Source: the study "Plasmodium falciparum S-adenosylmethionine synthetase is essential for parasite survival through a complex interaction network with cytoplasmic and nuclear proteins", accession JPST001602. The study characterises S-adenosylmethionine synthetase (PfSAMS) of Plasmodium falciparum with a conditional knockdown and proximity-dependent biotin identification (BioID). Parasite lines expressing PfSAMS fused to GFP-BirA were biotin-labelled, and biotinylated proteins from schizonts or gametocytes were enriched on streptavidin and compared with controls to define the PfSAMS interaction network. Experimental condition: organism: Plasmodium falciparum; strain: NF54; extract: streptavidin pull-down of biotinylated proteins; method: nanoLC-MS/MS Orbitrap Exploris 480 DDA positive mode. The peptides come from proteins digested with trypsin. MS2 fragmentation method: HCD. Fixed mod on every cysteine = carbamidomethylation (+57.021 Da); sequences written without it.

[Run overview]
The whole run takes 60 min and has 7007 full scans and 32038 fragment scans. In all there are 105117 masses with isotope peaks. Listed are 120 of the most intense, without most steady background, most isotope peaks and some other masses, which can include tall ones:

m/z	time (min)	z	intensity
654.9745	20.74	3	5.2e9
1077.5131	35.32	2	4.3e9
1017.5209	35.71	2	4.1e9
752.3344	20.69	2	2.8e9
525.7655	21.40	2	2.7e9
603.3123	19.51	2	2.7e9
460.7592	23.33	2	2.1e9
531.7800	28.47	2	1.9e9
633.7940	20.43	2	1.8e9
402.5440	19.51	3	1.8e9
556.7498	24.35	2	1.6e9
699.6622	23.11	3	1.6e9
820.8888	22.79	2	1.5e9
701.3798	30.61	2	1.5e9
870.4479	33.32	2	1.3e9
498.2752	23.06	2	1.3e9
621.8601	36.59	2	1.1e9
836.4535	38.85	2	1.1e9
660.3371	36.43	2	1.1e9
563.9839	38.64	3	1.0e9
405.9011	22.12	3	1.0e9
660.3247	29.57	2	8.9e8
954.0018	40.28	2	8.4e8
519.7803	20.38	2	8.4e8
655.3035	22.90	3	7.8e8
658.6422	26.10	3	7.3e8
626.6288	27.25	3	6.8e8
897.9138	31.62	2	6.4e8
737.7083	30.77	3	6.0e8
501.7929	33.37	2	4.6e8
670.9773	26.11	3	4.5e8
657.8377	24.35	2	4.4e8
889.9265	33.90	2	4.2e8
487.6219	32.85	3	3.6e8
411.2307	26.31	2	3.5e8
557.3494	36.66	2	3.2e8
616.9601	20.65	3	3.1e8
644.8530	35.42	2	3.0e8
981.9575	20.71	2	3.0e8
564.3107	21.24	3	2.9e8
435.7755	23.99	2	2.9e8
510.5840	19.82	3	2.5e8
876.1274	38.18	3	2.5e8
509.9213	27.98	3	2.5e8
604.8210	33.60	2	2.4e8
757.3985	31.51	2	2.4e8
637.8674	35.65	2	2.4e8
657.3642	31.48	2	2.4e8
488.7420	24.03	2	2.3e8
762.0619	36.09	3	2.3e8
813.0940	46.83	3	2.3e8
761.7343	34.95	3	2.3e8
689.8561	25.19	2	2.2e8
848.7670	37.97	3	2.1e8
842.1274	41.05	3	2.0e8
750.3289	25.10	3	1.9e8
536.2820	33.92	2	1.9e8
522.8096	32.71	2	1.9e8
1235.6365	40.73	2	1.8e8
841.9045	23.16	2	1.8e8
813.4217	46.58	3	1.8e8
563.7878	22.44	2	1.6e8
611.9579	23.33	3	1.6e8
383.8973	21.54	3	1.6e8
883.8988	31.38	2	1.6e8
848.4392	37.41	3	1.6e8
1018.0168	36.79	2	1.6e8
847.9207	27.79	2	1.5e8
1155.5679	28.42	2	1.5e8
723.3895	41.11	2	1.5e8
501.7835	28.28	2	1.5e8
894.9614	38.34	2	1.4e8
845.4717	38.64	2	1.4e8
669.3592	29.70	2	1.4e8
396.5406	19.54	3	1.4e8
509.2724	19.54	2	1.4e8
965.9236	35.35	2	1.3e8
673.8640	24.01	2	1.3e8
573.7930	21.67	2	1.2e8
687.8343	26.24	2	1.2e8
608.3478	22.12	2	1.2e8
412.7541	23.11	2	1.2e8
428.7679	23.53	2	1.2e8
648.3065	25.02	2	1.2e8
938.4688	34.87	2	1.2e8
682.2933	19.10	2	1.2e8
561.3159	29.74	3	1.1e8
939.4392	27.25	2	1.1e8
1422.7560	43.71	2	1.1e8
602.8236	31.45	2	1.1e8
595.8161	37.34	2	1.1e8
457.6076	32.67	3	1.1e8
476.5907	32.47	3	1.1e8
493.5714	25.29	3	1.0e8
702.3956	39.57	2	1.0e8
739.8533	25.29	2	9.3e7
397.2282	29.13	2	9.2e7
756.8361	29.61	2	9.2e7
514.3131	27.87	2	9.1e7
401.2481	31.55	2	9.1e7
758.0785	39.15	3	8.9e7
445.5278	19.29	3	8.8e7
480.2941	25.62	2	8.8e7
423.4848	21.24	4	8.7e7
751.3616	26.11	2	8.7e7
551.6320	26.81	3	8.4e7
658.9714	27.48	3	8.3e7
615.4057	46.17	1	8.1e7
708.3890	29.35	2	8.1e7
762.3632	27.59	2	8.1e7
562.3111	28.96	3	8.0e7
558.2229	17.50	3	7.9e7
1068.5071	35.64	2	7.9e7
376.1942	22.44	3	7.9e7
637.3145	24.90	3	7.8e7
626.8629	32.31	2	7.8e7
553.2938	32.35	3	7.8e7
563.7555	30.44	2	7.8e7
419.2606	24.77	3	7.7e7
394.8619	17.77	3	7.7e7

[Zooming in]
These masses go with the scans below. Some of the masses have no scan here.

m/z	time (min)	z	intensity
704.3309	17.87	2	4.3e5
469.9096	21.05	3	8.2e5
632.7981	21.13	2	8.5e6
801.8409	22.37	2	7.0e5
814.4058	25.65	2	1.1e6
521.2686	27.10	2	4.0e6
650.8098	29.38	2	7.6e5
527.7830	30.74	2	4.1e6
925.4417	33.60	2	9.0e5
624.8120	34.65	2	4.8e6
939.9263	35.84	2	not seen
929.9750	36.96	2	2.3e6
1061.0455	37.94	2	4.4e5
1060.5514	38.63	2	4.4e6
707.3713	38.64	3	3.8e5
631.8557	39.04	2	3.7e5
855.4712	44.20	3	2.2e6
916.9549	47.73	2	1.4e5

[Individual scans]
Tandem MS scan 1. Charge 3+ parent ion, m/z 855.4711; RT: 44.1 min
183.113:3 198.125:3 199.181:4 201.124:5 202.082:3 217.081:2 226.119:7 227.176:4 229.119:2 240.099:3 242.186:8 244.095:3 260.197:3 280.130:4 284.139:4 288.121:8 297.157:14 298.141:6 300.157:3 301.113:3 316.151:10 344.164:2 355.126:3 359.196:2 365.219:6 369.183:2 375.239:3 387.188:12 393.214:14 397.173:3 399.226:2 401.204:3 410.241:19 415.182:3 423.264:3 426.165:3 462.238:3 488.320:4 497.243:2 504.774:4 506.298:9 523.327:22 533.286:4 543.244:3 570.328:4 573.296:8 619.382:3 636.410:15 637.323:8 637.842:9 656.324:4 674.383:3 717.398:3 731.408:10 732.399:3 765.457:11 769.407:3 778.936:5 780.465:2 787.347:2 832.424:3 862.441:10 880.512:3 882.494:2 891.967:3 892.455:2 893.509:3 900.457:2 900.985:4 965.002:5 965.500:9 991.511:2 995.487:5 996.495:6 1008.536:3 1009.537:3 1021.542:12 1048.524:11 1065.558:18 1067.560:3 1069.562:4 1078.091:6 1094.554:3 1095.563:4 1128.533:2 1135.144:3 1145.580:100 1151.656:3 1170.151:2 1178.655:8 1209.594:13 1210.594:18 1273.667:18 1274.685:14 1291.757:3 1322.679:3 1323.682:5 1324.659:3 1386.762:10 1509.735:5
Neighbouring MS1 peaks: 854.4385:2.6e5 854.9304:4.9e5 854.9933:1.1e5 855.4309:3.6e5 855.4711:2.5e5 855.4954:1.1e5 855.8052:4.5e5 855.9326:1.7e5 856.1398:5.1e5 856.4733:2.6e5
Assigned peaks: none made
Shortlist: unidentified
A peptide near this m/z would explain some peaks: VTDAIDVYDFFYIK/2 at m/z 854.93, with b2 201.124, y2 260.197, b3 316.151, b4 387.188, y4 570.328, y5 717.398, y6 832.424, y7 995.487, y8 1094.554

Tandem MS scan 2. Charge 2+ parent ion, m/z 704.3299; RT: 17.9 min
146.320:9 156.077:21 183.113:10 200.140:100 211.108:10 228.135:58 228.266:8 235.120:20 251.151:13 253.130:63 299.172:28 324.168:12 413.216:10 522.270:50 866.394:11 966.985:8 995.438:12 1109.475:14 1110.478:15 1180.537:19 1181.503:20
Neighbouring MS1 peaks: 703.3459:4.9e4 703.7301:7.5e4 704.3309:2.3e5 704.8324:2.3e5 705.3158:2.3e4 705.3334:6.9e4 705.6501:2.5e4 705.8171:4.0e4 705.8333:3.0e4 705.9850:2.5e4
Assigned peaks:
mz,ion
156.077,y1
253.130,y2
324.168,y3
522.270,y5
866.394,y8
995.438,y9
1180.537,y11
228.135,b2
299.172,b3
413.216,b4
235.120,y2-H2O
211.108,b2-NH3
200.140,a2
Shortlist: {"NLANEENTPTAPH": "high"}

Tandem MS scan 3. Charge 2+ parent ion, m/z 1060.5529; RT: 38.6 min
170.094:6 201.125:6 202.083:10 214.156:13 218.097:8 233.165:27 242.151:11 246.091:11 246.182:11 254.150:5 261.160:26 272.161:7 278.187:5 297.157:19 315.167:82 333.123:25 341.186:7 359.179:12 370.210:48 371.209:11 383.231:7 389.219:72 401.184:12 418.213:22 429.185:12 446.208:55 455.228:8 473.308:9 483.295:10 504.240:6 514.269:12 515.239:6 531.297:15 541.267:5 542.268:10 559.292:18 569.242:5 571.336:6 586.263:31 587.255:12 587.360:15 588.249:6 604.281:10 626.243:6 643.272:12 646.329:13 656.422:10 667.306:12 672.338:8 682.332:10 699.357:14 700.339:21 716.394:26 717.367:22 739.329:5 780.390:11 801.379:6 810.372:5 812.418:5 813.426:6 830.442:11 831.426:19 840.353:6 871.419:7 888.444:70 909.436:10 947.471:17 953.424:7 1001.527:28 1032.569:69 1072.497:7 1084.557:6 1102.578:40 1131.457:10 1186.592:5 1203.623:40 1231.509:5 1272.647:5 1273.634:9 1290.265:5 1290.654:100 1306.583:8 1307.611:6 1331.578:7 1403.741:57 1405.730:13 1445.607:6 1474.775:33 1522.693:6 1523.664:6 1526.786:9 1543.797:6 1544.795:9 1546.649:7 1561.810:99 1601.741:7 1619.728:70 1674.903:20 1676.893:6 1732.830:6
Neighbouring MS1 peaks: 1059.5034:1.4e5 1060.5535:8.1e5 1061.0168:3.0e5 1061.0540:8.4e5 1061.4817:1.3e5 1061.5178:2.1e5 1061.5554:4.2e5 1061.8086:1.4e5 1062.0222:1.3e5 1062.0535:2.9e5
Assigned peaks:
mz,ion
246.182,y2
473.308,y4
587.360,y5
716.394,y6
831.426,y7
888.444,y8
1001.527,y9
1102.578,y10
1203.623,y11
1290.654,y12
1403.741,y13
1474.775,y14
1561.810,y15
1674.903,y16
201.125,b2
315.167,b3
446.208,b4
559.292,b5
646.329,b6
717.367,b7
830.442,b8
871.419,y8-NH3
1084.557,y10-H2O
1186.592,y11-NH3
1273.634,y12-NH3
1543.797,y15-H2O
1544.795,y15-NH3
297.157,b3-H2O
429.185,b4-NH3
542.268,b5-NH3
699.357,b7-H2O
700.339,b7-NH3
813.426,b8-NH3
1272.647,b13-NH3
418.213,a4
531.297,a5
202.083,internal-SN
218.097,internal-NM-CO
246.091,internal-NM
254.150,internal-ISA-H2O
272.161,internal-ISA
333.123,internal-SNM
Shortlist: {"LSNMISALSTTIGDENNIVK": "high"}
Probably co-isolated: FLQIPSESFYELYDQNK/2 at m/z 1061.02, with b2 261.160, b3 389.219, y4 504.240, y5 667.306, y6 780.390, y7 909.436, y8 1072.497, y13 1619.728

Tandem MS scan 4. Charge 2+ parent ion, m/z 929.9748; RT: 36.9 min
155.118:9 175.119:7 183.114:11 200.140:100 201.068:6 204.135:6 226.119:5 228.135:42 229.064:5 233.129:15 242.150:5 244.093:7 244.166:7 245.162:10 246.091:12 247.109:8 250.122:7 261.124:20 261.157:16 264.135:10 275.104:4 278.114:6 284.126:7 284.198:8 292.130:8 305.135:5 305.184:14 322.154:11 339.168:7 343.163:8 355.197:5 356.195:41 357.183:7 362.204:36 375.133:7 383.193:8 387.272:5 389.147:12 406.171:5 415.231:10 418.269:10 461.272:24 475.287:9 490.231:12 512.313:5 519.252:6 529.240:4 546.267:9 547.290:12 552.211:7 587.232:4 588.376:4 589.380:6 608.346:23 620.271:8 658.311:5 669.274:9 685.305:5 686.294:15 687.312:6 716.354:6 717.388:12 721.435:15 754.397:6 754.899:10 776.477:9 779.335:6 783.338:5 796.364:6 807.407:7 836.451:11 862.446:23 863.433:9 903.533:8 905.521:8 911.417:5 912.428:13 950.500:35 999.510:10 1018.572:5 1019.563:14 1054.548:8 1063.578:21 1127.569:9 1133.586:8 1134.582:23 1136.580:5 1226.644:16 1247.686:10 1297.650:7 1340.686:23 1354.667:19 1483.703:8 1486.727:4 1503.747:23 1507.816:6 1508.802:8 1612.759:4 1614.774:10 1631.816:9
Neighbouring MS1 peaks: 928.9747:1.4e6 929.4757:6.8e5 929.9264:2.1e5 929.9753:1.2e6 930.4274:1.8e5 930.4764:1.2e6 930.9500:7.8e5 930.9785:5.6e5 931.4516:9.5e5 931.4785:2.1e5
Assigned peaks:
mz,ion
261.157,y2
362.204,y3
461.272,y4
608.346,y5
721.435,y6
836.451,y7
950.500,y8
1063.578,y9
1226.644,y10
1340.686,y11
1503.747,y12
1631.816,y13
228.135,b2
356.195,b3
519.252,b4
796.364,b6
1486.727,y12-NH3
1614.774,y13-NH3
807.407,y13-H2O++
339.168,b3-NH3
779.335,b6-NH3
200.140,a2
242.150,internal-IQ
250.122,internal-YN-CO
264.135,internal-QY-CO
278.114,internal-YN
292.130,internal-QY
343.163,internal-IND
406.171,internal-QYN
490.231,internal-NDLF
Shortlist: {"NIQYNYINDLFVTNK": "high"}
Probably co-isolated: MNEEGYDNEFLELVR/2 at m/z 929.43, with y1 175.119, b2 246.091, b3 375.133, y3 387.272, y9 1134.582, y10 1297.650, y11 1354.667, y12 1483.703, y13 1612.759

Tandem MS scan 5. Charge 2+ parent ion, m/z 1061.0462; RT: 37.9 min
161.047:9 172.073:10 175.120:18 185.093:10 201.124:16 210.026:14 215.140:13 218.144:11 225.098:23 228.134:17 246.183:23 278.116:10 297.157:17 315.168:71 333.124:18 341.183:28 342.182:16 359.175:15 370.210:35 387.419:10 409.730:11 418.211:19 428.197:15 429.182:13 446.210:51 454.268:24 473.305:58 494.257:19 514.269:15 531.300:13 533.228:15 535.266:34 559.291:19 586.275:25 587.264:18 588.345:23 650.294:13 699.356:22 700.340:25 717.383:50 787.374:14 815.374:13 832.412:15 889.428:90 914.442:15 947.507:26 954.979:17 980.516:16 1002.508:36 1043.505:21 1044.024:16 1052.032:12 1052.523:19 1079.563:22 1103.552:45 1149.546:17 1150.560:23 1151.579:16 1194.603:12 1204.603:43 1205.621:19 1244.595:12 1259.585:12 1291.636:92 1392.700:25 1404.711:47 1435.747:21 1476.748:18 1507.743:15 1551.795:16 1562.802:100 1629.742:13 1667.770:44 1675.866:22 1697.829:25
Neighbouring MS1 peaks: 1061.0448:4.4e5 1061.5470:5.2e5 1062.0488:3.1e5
Relative to scan 3, this peptide measures about 0.99 Da heavier. The peaks in common include scan 3's b2, b3, b4, b5, y2 and y4. Moved by the same mass: that scan's y5 to 588.345, y6 to 717.383, y7 to 832.412, y8 to 889.428, y9 to 1002.508.
Assigned peaks:
mz,ion
246.183,y2
473.305,y4
588.345,y5
717.383,y6
832.412,y7
889.428,y8
1002.508,y9
1103.552,y10
1204.603,y11
1291.636,y12
1562.802,y15
1675.866,y16
201.124,b2
315.168,b3
446.210,b4
559.291,b5
1404.711,b14
815.374,y7-NH3
297.157,b3-H2O
428.197,b4-H2O
429.182,b4-NH3
699.356,b7-H2O
700.340,b7-NH3
418.211,a4
531.300,a5
1052.032,p-H2O++
1052.523,p-NH3++
215.140,internal-TI
228.134,internal-NI
333.124,internal-SNM
359.175,internal-NMI
Shortlist: {"LSNMISALSTTIGDEN[Deamidated]NIVK": "fairly high", "LSNMISALSTTIGDENN[Deamidated]IVK": "very low"}
These differ only in where the modification sits.

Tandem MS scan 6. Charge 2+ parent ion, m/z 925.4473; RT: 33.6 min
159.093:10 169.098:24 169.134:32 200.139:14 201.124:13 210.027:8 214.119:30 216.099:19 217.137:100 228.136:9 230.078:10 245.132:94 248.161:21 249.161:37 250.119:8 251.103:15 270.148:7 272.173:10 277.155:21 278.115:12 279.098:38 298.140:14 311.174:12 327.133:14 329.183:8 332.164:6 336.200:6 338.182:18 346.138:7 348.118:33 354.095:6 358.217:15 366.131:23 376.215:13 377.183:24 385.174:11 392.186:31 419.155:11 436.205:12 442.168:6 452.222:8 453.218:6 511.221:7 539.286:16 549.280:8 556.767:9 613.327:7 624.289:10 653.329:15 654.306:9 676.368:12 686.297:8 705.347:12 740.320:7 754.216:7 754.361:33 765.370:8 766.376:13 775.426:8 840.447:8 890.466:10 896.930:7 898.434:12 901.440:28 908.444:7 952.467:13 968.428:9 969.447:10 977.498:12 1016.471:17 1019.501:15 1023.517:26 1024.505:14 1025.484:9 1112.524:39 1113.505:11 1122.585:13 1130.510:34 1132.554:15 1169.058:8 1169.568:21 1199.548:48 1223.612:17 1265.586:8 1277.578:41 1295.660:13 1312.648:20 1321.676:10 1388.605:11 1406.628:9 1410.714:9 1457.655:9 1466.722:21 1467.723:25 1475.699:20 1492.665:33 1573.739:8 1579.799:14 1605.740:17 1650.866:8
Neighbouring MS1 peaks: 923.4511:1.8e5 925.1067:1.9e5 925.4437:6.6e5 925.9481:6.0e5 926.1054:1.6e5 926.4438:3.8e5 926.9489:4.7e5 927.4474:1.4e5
Assigned peaks:
mz,ion
248.161,y2
376.215,y3
539.286,y4
653.329,y5
754.361,y6
901.440,y7
1016.471,y8
1130.510,y9
1277.578,y10
1492.665,y12
1605.740,y13
245.132,b2
358.217,b3
1113.505,y9-NH3
1388.605,y11-NH3
1457.655,b12-NH3
217.137,a2
311.174,internal-LSQ-H2O
329.183,internal-LSQ
332.164,internal-MLS
Shortlist: {"IMLSQFNDFTNYQTK": "high"}

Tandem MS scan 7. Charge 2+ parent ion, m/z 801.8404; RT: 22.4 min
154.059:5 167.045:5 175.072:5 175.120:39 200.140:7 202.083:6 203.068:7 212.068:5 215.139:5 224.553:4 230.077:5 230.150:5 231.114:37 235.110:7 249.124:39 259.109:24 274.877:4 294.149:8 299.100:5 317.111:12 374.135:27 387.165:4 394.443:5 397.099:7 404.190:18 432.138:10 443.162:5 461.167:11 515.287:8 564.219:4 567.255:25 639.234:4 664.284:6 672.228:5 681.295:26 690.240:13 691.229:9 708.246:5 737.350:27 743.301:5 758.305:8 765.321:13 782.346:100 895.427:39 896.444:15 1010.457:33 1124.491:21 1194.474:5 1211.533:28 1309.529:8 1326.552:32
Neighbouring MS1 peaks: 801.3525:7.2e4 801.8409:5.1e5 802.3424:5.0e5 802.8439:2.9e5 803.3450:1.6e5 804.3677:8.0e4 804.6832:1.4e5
Assigned peaks:
mz,ion
175.120,y1
404.190,y3
567.255,y4
681.295,y5
782.346,y6
895.427,y7
1010.457,y8
1124.491,y9
1211.533,y10
1326.552,y11
708.246,b6
387.165,y3-NH3
765.321,y6-NH3
1309.529,y11-NH3
259.109,b2-H2O
374.135,b3-H2O
461.167,b4-H2O
690.240,b6-H2O
691.229,b6-NH3
249.124,a2
175.072,internal-DS-CO
202.083,internal-SN
203.068,internal-DS
215.139,internal-IT
230.077,internal-ND
299.100,internal-DSN-H2O
317.111,internal-DSN
432.138,internal-DSND
Shortlist: {"EFDSNDITNYNDR": "high"}

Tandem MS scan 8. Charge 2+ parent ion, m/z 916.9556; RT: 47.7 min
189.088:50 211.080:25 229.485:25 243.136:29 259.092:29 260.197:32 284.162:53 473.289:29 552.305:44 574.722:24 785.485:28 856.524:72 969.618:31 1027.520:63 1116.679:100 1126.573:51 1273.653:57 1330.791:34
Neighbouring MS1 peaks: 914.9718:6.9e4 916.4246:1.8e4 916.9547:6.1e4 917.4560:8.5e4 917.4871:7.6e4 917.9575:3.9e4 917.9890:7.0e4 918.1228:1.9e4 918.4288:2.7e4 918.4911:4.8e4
Assigned peaks:
mz,ion
260.197,y2
552.305,y4
1027.520,y8
1126.573,y9
1273.653,y10
189.088,b2
284.162,b3-H2O
243.136,internal-LE
259.092,internal-EE
Shortlist: {"STLEEFVDNFVYELK": "fairly high"}

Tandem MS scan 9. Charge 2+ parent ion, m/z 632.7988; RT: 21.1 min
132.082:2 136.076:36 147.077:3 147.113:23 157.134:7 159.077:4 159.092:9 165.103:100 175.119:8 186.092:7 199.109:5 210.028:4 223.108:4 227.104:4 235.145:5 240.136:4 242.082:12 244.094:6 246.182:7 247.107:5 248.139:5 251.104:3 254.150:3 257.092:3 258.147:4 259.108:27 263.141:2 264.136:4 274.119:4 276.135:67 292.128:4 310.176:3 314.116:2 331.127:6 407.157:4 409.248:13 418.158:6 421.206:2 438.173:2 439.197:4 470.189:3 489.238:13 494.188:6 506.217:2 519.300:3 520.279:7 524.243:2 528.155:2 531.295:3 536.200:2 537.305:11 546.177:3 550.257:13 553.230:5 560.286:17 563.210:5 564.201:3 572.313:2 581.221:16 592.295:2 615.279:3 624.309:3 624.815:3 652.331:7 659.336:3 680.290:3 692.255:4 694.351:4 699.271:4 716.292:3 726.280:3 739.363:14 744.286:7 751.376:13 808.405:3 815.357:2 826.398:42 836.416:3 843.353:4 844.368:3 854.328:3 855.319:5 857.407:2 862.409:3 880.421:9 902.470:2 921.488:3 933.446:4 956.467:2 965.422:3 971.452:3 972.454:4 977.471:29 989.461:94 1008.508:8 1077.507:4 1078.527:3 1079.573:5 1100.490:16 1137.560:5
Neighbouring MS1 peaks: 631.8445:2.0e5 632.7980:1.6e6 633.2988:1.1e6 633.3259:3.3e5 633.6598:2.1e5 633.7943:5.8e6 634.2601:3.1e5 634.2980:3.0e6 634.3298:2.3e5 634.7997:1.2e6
Assigned peaks:
mz,ion
147.113,y1
246.182,y2
409.248,y3
537.305,y4
652.331,y5
739.363,y6
826.398,y7
989.461,y8
276.135,b2
439.197,b3
520.279,y4-NH3
971.452,y8-H2O
550.257,y9-H2O++
259.108,b2-NH3
248.139,a2
223.108,internal-YS-CO
235.145,internal-YV-CO
244.094,internal-DQ
251.104,internal-YS
263.141,internal-YV
264.136,internal-QY-CO
292.128,internal-QY
331.127,internal-SDQ
407.157,internal-DQY
418.158,internal-SSDQ
494.188,internal-SDQY
136.076,Y immonium
972.454,y8-H2O iso1
Shortlist: {"FQYSSDQYVK": "high"}
Probably co-isolated: SAMPEGYVQER/2 at m/z 633.79, with b2 159.077, y1 175.119, y5 694.351, y6 751.376, y7 880.421, y8 977.471

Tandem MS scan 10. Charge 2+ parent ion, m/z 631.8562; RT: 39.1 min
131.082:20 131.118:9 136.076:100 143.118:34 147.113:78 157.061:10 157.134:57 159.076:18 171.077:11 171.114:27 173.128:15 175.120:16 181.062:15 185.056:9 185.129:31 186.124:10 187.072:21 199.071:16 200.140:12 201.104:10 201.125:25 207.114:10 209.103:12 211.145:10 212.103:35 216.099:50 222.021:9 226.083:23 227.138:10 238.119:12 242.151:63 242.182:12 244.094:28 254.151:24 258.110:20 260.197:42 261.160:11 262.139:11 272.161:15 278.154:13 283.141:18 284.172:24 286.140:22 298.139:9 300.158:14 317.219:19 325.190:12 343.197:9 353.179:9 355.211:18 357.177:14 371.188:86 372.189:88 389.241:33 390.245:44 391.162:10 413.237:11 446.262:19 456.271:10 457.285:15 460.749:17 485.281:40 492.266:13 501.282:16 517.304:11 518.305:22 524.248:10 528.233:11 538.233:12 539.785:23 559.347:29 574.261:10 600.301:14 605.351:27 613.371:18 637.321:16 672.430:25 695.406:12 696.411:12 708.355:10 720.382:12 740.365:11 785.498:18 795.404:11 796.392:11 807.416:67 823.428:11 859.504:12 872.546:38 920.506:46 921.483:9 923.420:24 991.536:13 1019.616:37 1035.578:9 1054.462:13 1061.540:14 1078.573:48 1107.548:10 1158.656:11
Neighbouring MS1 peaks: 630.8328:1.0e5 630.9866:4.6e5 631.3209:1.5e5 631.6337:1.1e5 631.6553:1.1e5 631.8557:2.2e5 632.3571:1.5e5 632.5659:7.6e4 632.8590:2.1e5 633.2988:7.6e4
Assigned peaks:
mz,ion
147.113,y1
260.197,y2
317.219,y3
446.262,y4
559.347,y5
672.430,y6
872.546,y8
1019.616,y9
244.094,b2
391.162,b3
226.083,b2-H2O
216.099,a2
Shortlist: {"NEFSLLIEGIK": "high"}

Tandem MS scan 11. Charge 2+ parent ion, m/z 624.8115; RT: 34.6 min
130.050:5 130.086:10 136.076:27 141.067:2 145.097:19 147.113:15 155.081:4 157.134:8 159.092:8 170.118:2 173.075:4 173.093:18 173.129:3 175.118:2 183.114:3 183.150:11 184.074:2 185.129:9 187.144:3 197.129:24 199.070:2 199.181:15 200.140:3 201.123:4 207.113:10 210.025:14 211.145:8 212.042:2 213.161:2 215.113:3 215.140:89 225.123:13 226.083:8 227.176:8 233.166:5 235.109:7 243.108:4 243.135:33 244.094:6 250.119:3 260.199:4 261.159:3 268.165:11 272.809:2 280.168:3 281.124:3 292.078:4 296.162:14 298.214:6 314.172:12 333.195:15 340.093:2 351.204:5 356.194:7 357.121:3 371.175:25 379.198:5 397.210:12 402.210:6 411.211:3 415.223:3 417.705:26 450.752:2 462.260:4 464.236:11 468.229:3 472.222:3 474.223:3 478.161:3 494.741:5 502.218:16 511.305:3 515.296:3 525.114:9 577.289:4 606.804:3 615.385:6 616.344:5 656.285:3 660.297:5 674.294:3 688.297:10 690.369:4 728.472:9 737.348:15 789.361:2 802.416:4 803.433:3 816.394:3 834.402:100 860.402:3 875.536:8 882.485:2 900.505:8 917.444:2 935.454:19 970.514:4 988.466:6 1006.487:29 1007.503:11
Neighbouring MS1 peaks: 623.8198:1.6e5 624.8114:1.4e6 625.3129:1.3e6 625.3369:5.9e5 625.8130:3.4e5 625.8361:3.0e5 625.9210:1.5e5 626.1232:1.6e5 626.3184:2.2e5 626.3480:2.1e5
Assigned peaks:
mz,ion
147.113,y1
333.195,y2
464.236,y3
737.348,y5
834.402,y6
417.705,y6++
935.454,y7
468.229,y7++
1006.487,y8
243.135,b2
314.172,b3
415.223,b4
130.086,y1-NH3
917.444,y7-H2O
988.466,y8-H2O
494.741,y8-H2O++
225.123,b2-H2O
296.162,b3-H2O
397.210,b4-H2O
215.140,a2
145.097,internal-AT-CO
155.081,internal-AT-H2O
157.134,internal-LA-CO
173.093,internal-AT
183.150,internal-PL-CO
185.129,internal-LA
211.145,internal-PL
292.078,internal-CM
371.175,internal-PLC
472.222,internal-TPLC
478.161,internal-CMW
502.218,internal-PLCM
688.297,internal-PLCMW
159.092,W immonium
Shortlist: {"ELATPLCMWK": "high"}

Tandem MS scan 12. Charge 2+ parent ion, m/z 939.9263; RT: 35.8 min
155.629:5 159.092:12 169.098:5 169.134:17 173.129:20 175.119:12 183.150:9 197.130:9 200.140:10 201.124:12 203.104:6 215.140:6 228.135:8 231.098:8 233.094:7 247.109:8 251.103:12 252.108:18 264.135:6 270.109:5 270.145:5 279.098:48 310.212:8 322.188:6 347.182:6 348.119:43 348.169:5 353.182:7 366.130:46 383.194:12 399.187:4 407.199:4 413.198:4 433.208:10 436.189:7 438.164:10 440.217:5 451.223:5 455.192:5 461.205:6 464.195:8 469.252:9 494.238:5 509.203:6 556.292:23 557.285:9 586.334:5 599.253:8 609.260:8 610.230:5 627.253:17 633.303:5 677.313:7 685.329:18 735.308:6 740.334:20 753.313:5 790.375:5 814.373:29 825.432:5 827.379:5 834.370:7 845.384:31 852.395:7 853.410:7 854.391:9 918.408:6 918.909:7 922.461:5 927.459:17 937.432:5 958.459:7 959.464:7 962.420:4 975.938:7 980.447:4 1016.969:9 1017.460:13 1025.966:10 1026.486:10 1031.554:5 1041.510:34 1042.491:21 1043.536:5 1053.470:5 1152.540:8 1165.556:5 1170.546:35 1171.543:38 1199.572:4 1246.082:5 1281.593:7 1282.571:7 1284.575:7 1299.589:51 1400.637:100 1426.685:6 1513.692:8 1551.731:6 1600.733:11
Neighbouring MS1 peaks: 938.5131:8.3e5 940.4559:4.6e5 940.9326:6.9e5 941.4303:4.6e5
Assigned peaks:
mz,ion
175.119,y1
322.188,y2
469.252,y3
556.292,y4
685.329,y5
814.373,y6
927.459,y7
1041.510,y8
1170.546,y9
1299.589,y10
1400.637,y11
279.098,b2
366.130,b3
1152.540,y9-H2O
1282.571,y10-NH3
348.119,b3-H2O
461.205,b4-H2O
251.103,a2
173.129,internal-SI-CO
197.130,internal-IT-H2O
200.140,internal-NL-CO
201.124,internal-SI
203.104,internal-TE-CO
215.140,internal-IT
228.135,internal-NL
231.098,internal-TE
1171.543,y9 iso1
Shortlist: {"YDSITEENLEESFFR": "high"}

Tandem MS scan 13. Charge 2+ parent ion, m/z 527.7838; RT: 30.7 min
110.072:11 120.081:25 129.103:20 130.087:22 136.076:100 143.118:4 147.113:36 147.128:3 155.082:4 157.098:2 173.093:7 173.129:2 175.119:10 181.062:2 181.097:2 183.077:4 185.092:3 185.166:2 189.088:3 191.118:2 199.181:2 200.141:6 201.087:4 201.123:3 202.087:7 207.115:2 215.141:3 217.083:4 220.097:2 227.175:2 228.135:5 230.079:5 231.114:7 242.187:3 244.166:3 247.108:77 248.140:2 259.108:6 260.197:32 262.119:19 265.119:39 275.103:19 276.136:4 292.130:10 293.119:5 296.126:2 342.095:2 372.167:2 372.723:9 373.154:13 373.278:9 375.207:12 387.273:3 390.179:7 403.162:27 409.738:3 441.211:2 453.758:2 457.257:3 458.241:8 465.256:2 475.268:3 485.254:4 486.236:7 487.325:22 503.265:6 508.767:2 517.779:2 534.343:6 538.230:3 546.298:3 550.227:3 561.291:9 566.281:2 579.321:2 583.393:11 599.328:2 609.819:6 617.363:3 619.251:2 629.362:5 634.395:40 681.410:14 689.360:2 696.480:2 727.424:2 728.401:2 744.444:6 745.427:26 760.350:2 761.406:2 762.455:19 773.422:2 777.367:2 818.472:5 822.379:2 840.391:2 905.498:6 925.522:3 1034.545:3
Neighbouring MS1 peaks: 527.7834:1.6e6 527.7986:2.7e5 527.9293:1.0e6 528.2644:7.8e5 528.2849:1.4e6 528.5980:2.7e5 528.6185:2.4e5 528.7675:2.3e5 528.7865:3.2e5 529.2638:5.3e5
Assigned peaks:
mz,ion
147.113,y1
260.197,y2
373.278,y3
487.325,y4
244.166,y4++
634.395,y5
762.455,y6
925.522,y7
129.103,y1-H2O
130.087,y1-NH3
242.187,y2-H2O
617.363,y5-NH3
745.427,y6-NH3
275.103,b2-H2O
403.162,b3-H2O
550.227,b4-H2O
777.367,b6-H2O
265.119,a2
199.181,internal-IL-CO
200.141,internal-NI-CO
227.175,internal-IL
228.135,internal-NI
248.140,internal-QF-CO
262.119,internal-FN
276.136,internal-QF
292.130,internal-YQ
375.207,internal-FNI
390.179,internal-QFN
503.265,internal-QFNI
120.081,F immonium
136.076,Y immonium
Shortlist: {"EYQFNILK": "high"}
Probably co-isolated: EAYPSESHFFVLR/3 at m/z 527.93, with y1 175.119, b2 201.087, y3 387.273, y4 534.343, y5 681.410, y6 818.472, y7 905.498, y8 1034.545

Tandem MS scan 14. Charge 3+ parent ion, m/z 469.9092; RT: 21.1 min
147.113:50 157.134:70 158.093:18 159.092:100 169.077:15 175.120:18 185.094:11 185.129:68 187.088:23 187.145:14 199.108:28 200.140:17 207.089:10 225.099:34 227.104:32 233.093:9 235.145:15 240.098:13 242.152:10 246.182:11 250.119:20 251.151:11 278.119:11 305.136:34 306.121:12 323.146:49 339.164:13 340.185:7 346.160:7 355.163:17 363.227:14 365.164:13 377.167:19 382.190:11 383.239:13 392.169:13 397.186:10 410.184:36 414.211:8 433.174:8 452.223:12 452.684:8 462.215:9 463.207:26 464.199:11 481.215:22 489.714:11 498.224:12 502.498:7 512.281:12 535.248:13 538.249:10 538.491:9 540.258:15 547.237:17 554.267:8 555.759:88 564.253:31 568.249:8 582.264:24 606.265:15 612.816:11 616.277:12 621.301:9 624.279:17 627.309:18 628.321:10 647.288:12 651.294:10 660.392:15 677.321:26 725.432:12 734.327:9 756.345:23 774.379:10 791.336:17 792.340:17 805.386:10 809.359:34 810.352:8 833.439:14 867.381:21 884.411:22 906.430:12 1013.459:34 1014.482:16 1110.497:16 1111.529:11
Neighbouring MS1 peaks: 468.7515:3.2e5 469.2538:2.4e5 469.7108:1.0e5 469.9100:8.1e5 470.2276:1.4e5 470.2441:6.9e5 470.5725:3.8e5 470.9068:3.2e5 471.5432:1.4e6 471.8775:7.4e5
Assigned peaks:
mz,ion
147.113,y1
246.182,y2
383.239,y3
512.281,y4
627.309,y5
756.345,y6
884.411,y7
1013.459,y8
1110.497,y9
555.759,y9++
185.129,b2
867.381,y7-NH3
498.224,y8-H2O++
547.237,y9-NH3++
157.134,a2
340.185,internal-LPE
355.163,internal-PEQ
Shortlist: {"LALPEQEDEHVK": "high"}

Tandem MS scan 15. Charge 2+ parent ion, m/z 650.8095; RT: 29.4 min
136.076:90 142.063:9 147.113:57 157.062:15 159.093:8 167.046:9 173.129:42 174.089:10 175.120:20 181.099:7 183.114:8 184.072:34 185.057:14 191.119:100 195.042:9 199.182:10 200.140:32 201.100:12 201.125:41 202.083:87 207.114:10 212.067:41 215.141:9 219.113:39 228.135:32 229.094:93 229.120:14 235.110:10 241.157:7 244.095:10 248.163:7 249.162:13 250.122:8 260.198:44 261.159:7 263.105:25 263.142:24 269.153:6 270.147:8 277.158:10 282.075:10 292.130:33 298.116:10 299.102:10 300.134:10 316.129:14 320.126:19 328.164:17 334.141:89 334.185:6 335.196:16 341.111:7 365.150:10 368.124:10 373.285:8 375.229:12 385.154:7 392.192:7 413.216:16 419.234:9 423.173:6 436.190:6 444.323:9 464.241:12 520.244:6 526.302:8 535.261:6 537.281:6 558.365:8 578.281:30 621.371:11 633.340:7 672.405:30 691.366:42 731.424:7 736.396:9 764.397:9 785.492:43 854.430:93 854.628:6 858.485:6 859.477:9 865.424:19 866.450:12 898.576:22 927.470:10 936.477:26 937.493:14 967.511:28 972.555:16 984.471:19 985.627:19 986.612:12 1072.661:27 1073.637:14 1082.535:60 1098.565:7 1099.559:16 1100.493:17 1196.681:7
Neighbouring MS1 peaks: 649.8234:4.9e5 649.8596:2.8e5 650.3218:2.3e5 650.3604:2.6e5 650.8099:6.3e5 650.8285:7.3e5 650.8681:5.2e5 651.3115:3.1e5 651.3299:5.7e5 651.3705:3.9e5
Assigned peaks:
mz,ion
147.113,y1
260.198,y2
375.229,y3
621.371,y5
736.396,y6
865.424,y7
936.477,y8
1099.559,y9
202.083,b2
365.150,b3
436.190,b4
1082.535,y9-NH3
184.072,b2-H2O
185.057,b2-NH3
174.089,a2
136.076,Y immonium
Shortlist: {"SNYAEDFVDIK": "high"}
Probably co-isolated: AFDIYLNESTK/2 at m/z 650.83, with b2 219.113, y2 248.163, b3 334.141, y3 335.196, y4 464.241, y5 578.281, y6 691.366, y7 854.430

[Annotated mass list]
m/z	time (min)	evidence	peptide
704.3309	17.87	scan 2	NLANEENTPTAPH
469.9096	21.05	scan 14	LALPEQEDEHVK
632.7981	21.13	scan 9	FQYSSDQYVK
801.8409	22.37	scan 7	EFDSNDITNYNDR
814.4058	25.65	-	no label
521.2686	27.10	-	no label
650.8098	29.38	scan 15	SNYAEDFVDIK
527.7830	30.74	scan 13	EYQFNILK
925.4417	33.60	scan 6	IMLSQFNDFTNYQTK
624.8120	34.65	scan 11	ELATPLCMWK
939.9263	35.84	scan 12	YDSITEENLEESFFR
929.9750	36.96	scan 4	NIQYNYINDLFVTNK
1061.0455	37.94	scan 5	LSNMISALSTTIGDEN[Deamidated]NIVK (site uncertain)
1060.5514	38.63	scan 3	LSNMISALSTTIGDENNIVK
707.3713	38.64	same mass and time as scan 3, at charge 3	LSNMISALSTTIGDENNIVK
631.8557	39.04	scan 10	NEFSLLIEGIK
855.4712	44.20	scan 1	no label
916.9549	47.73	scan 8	STLEEFVDNFVYELK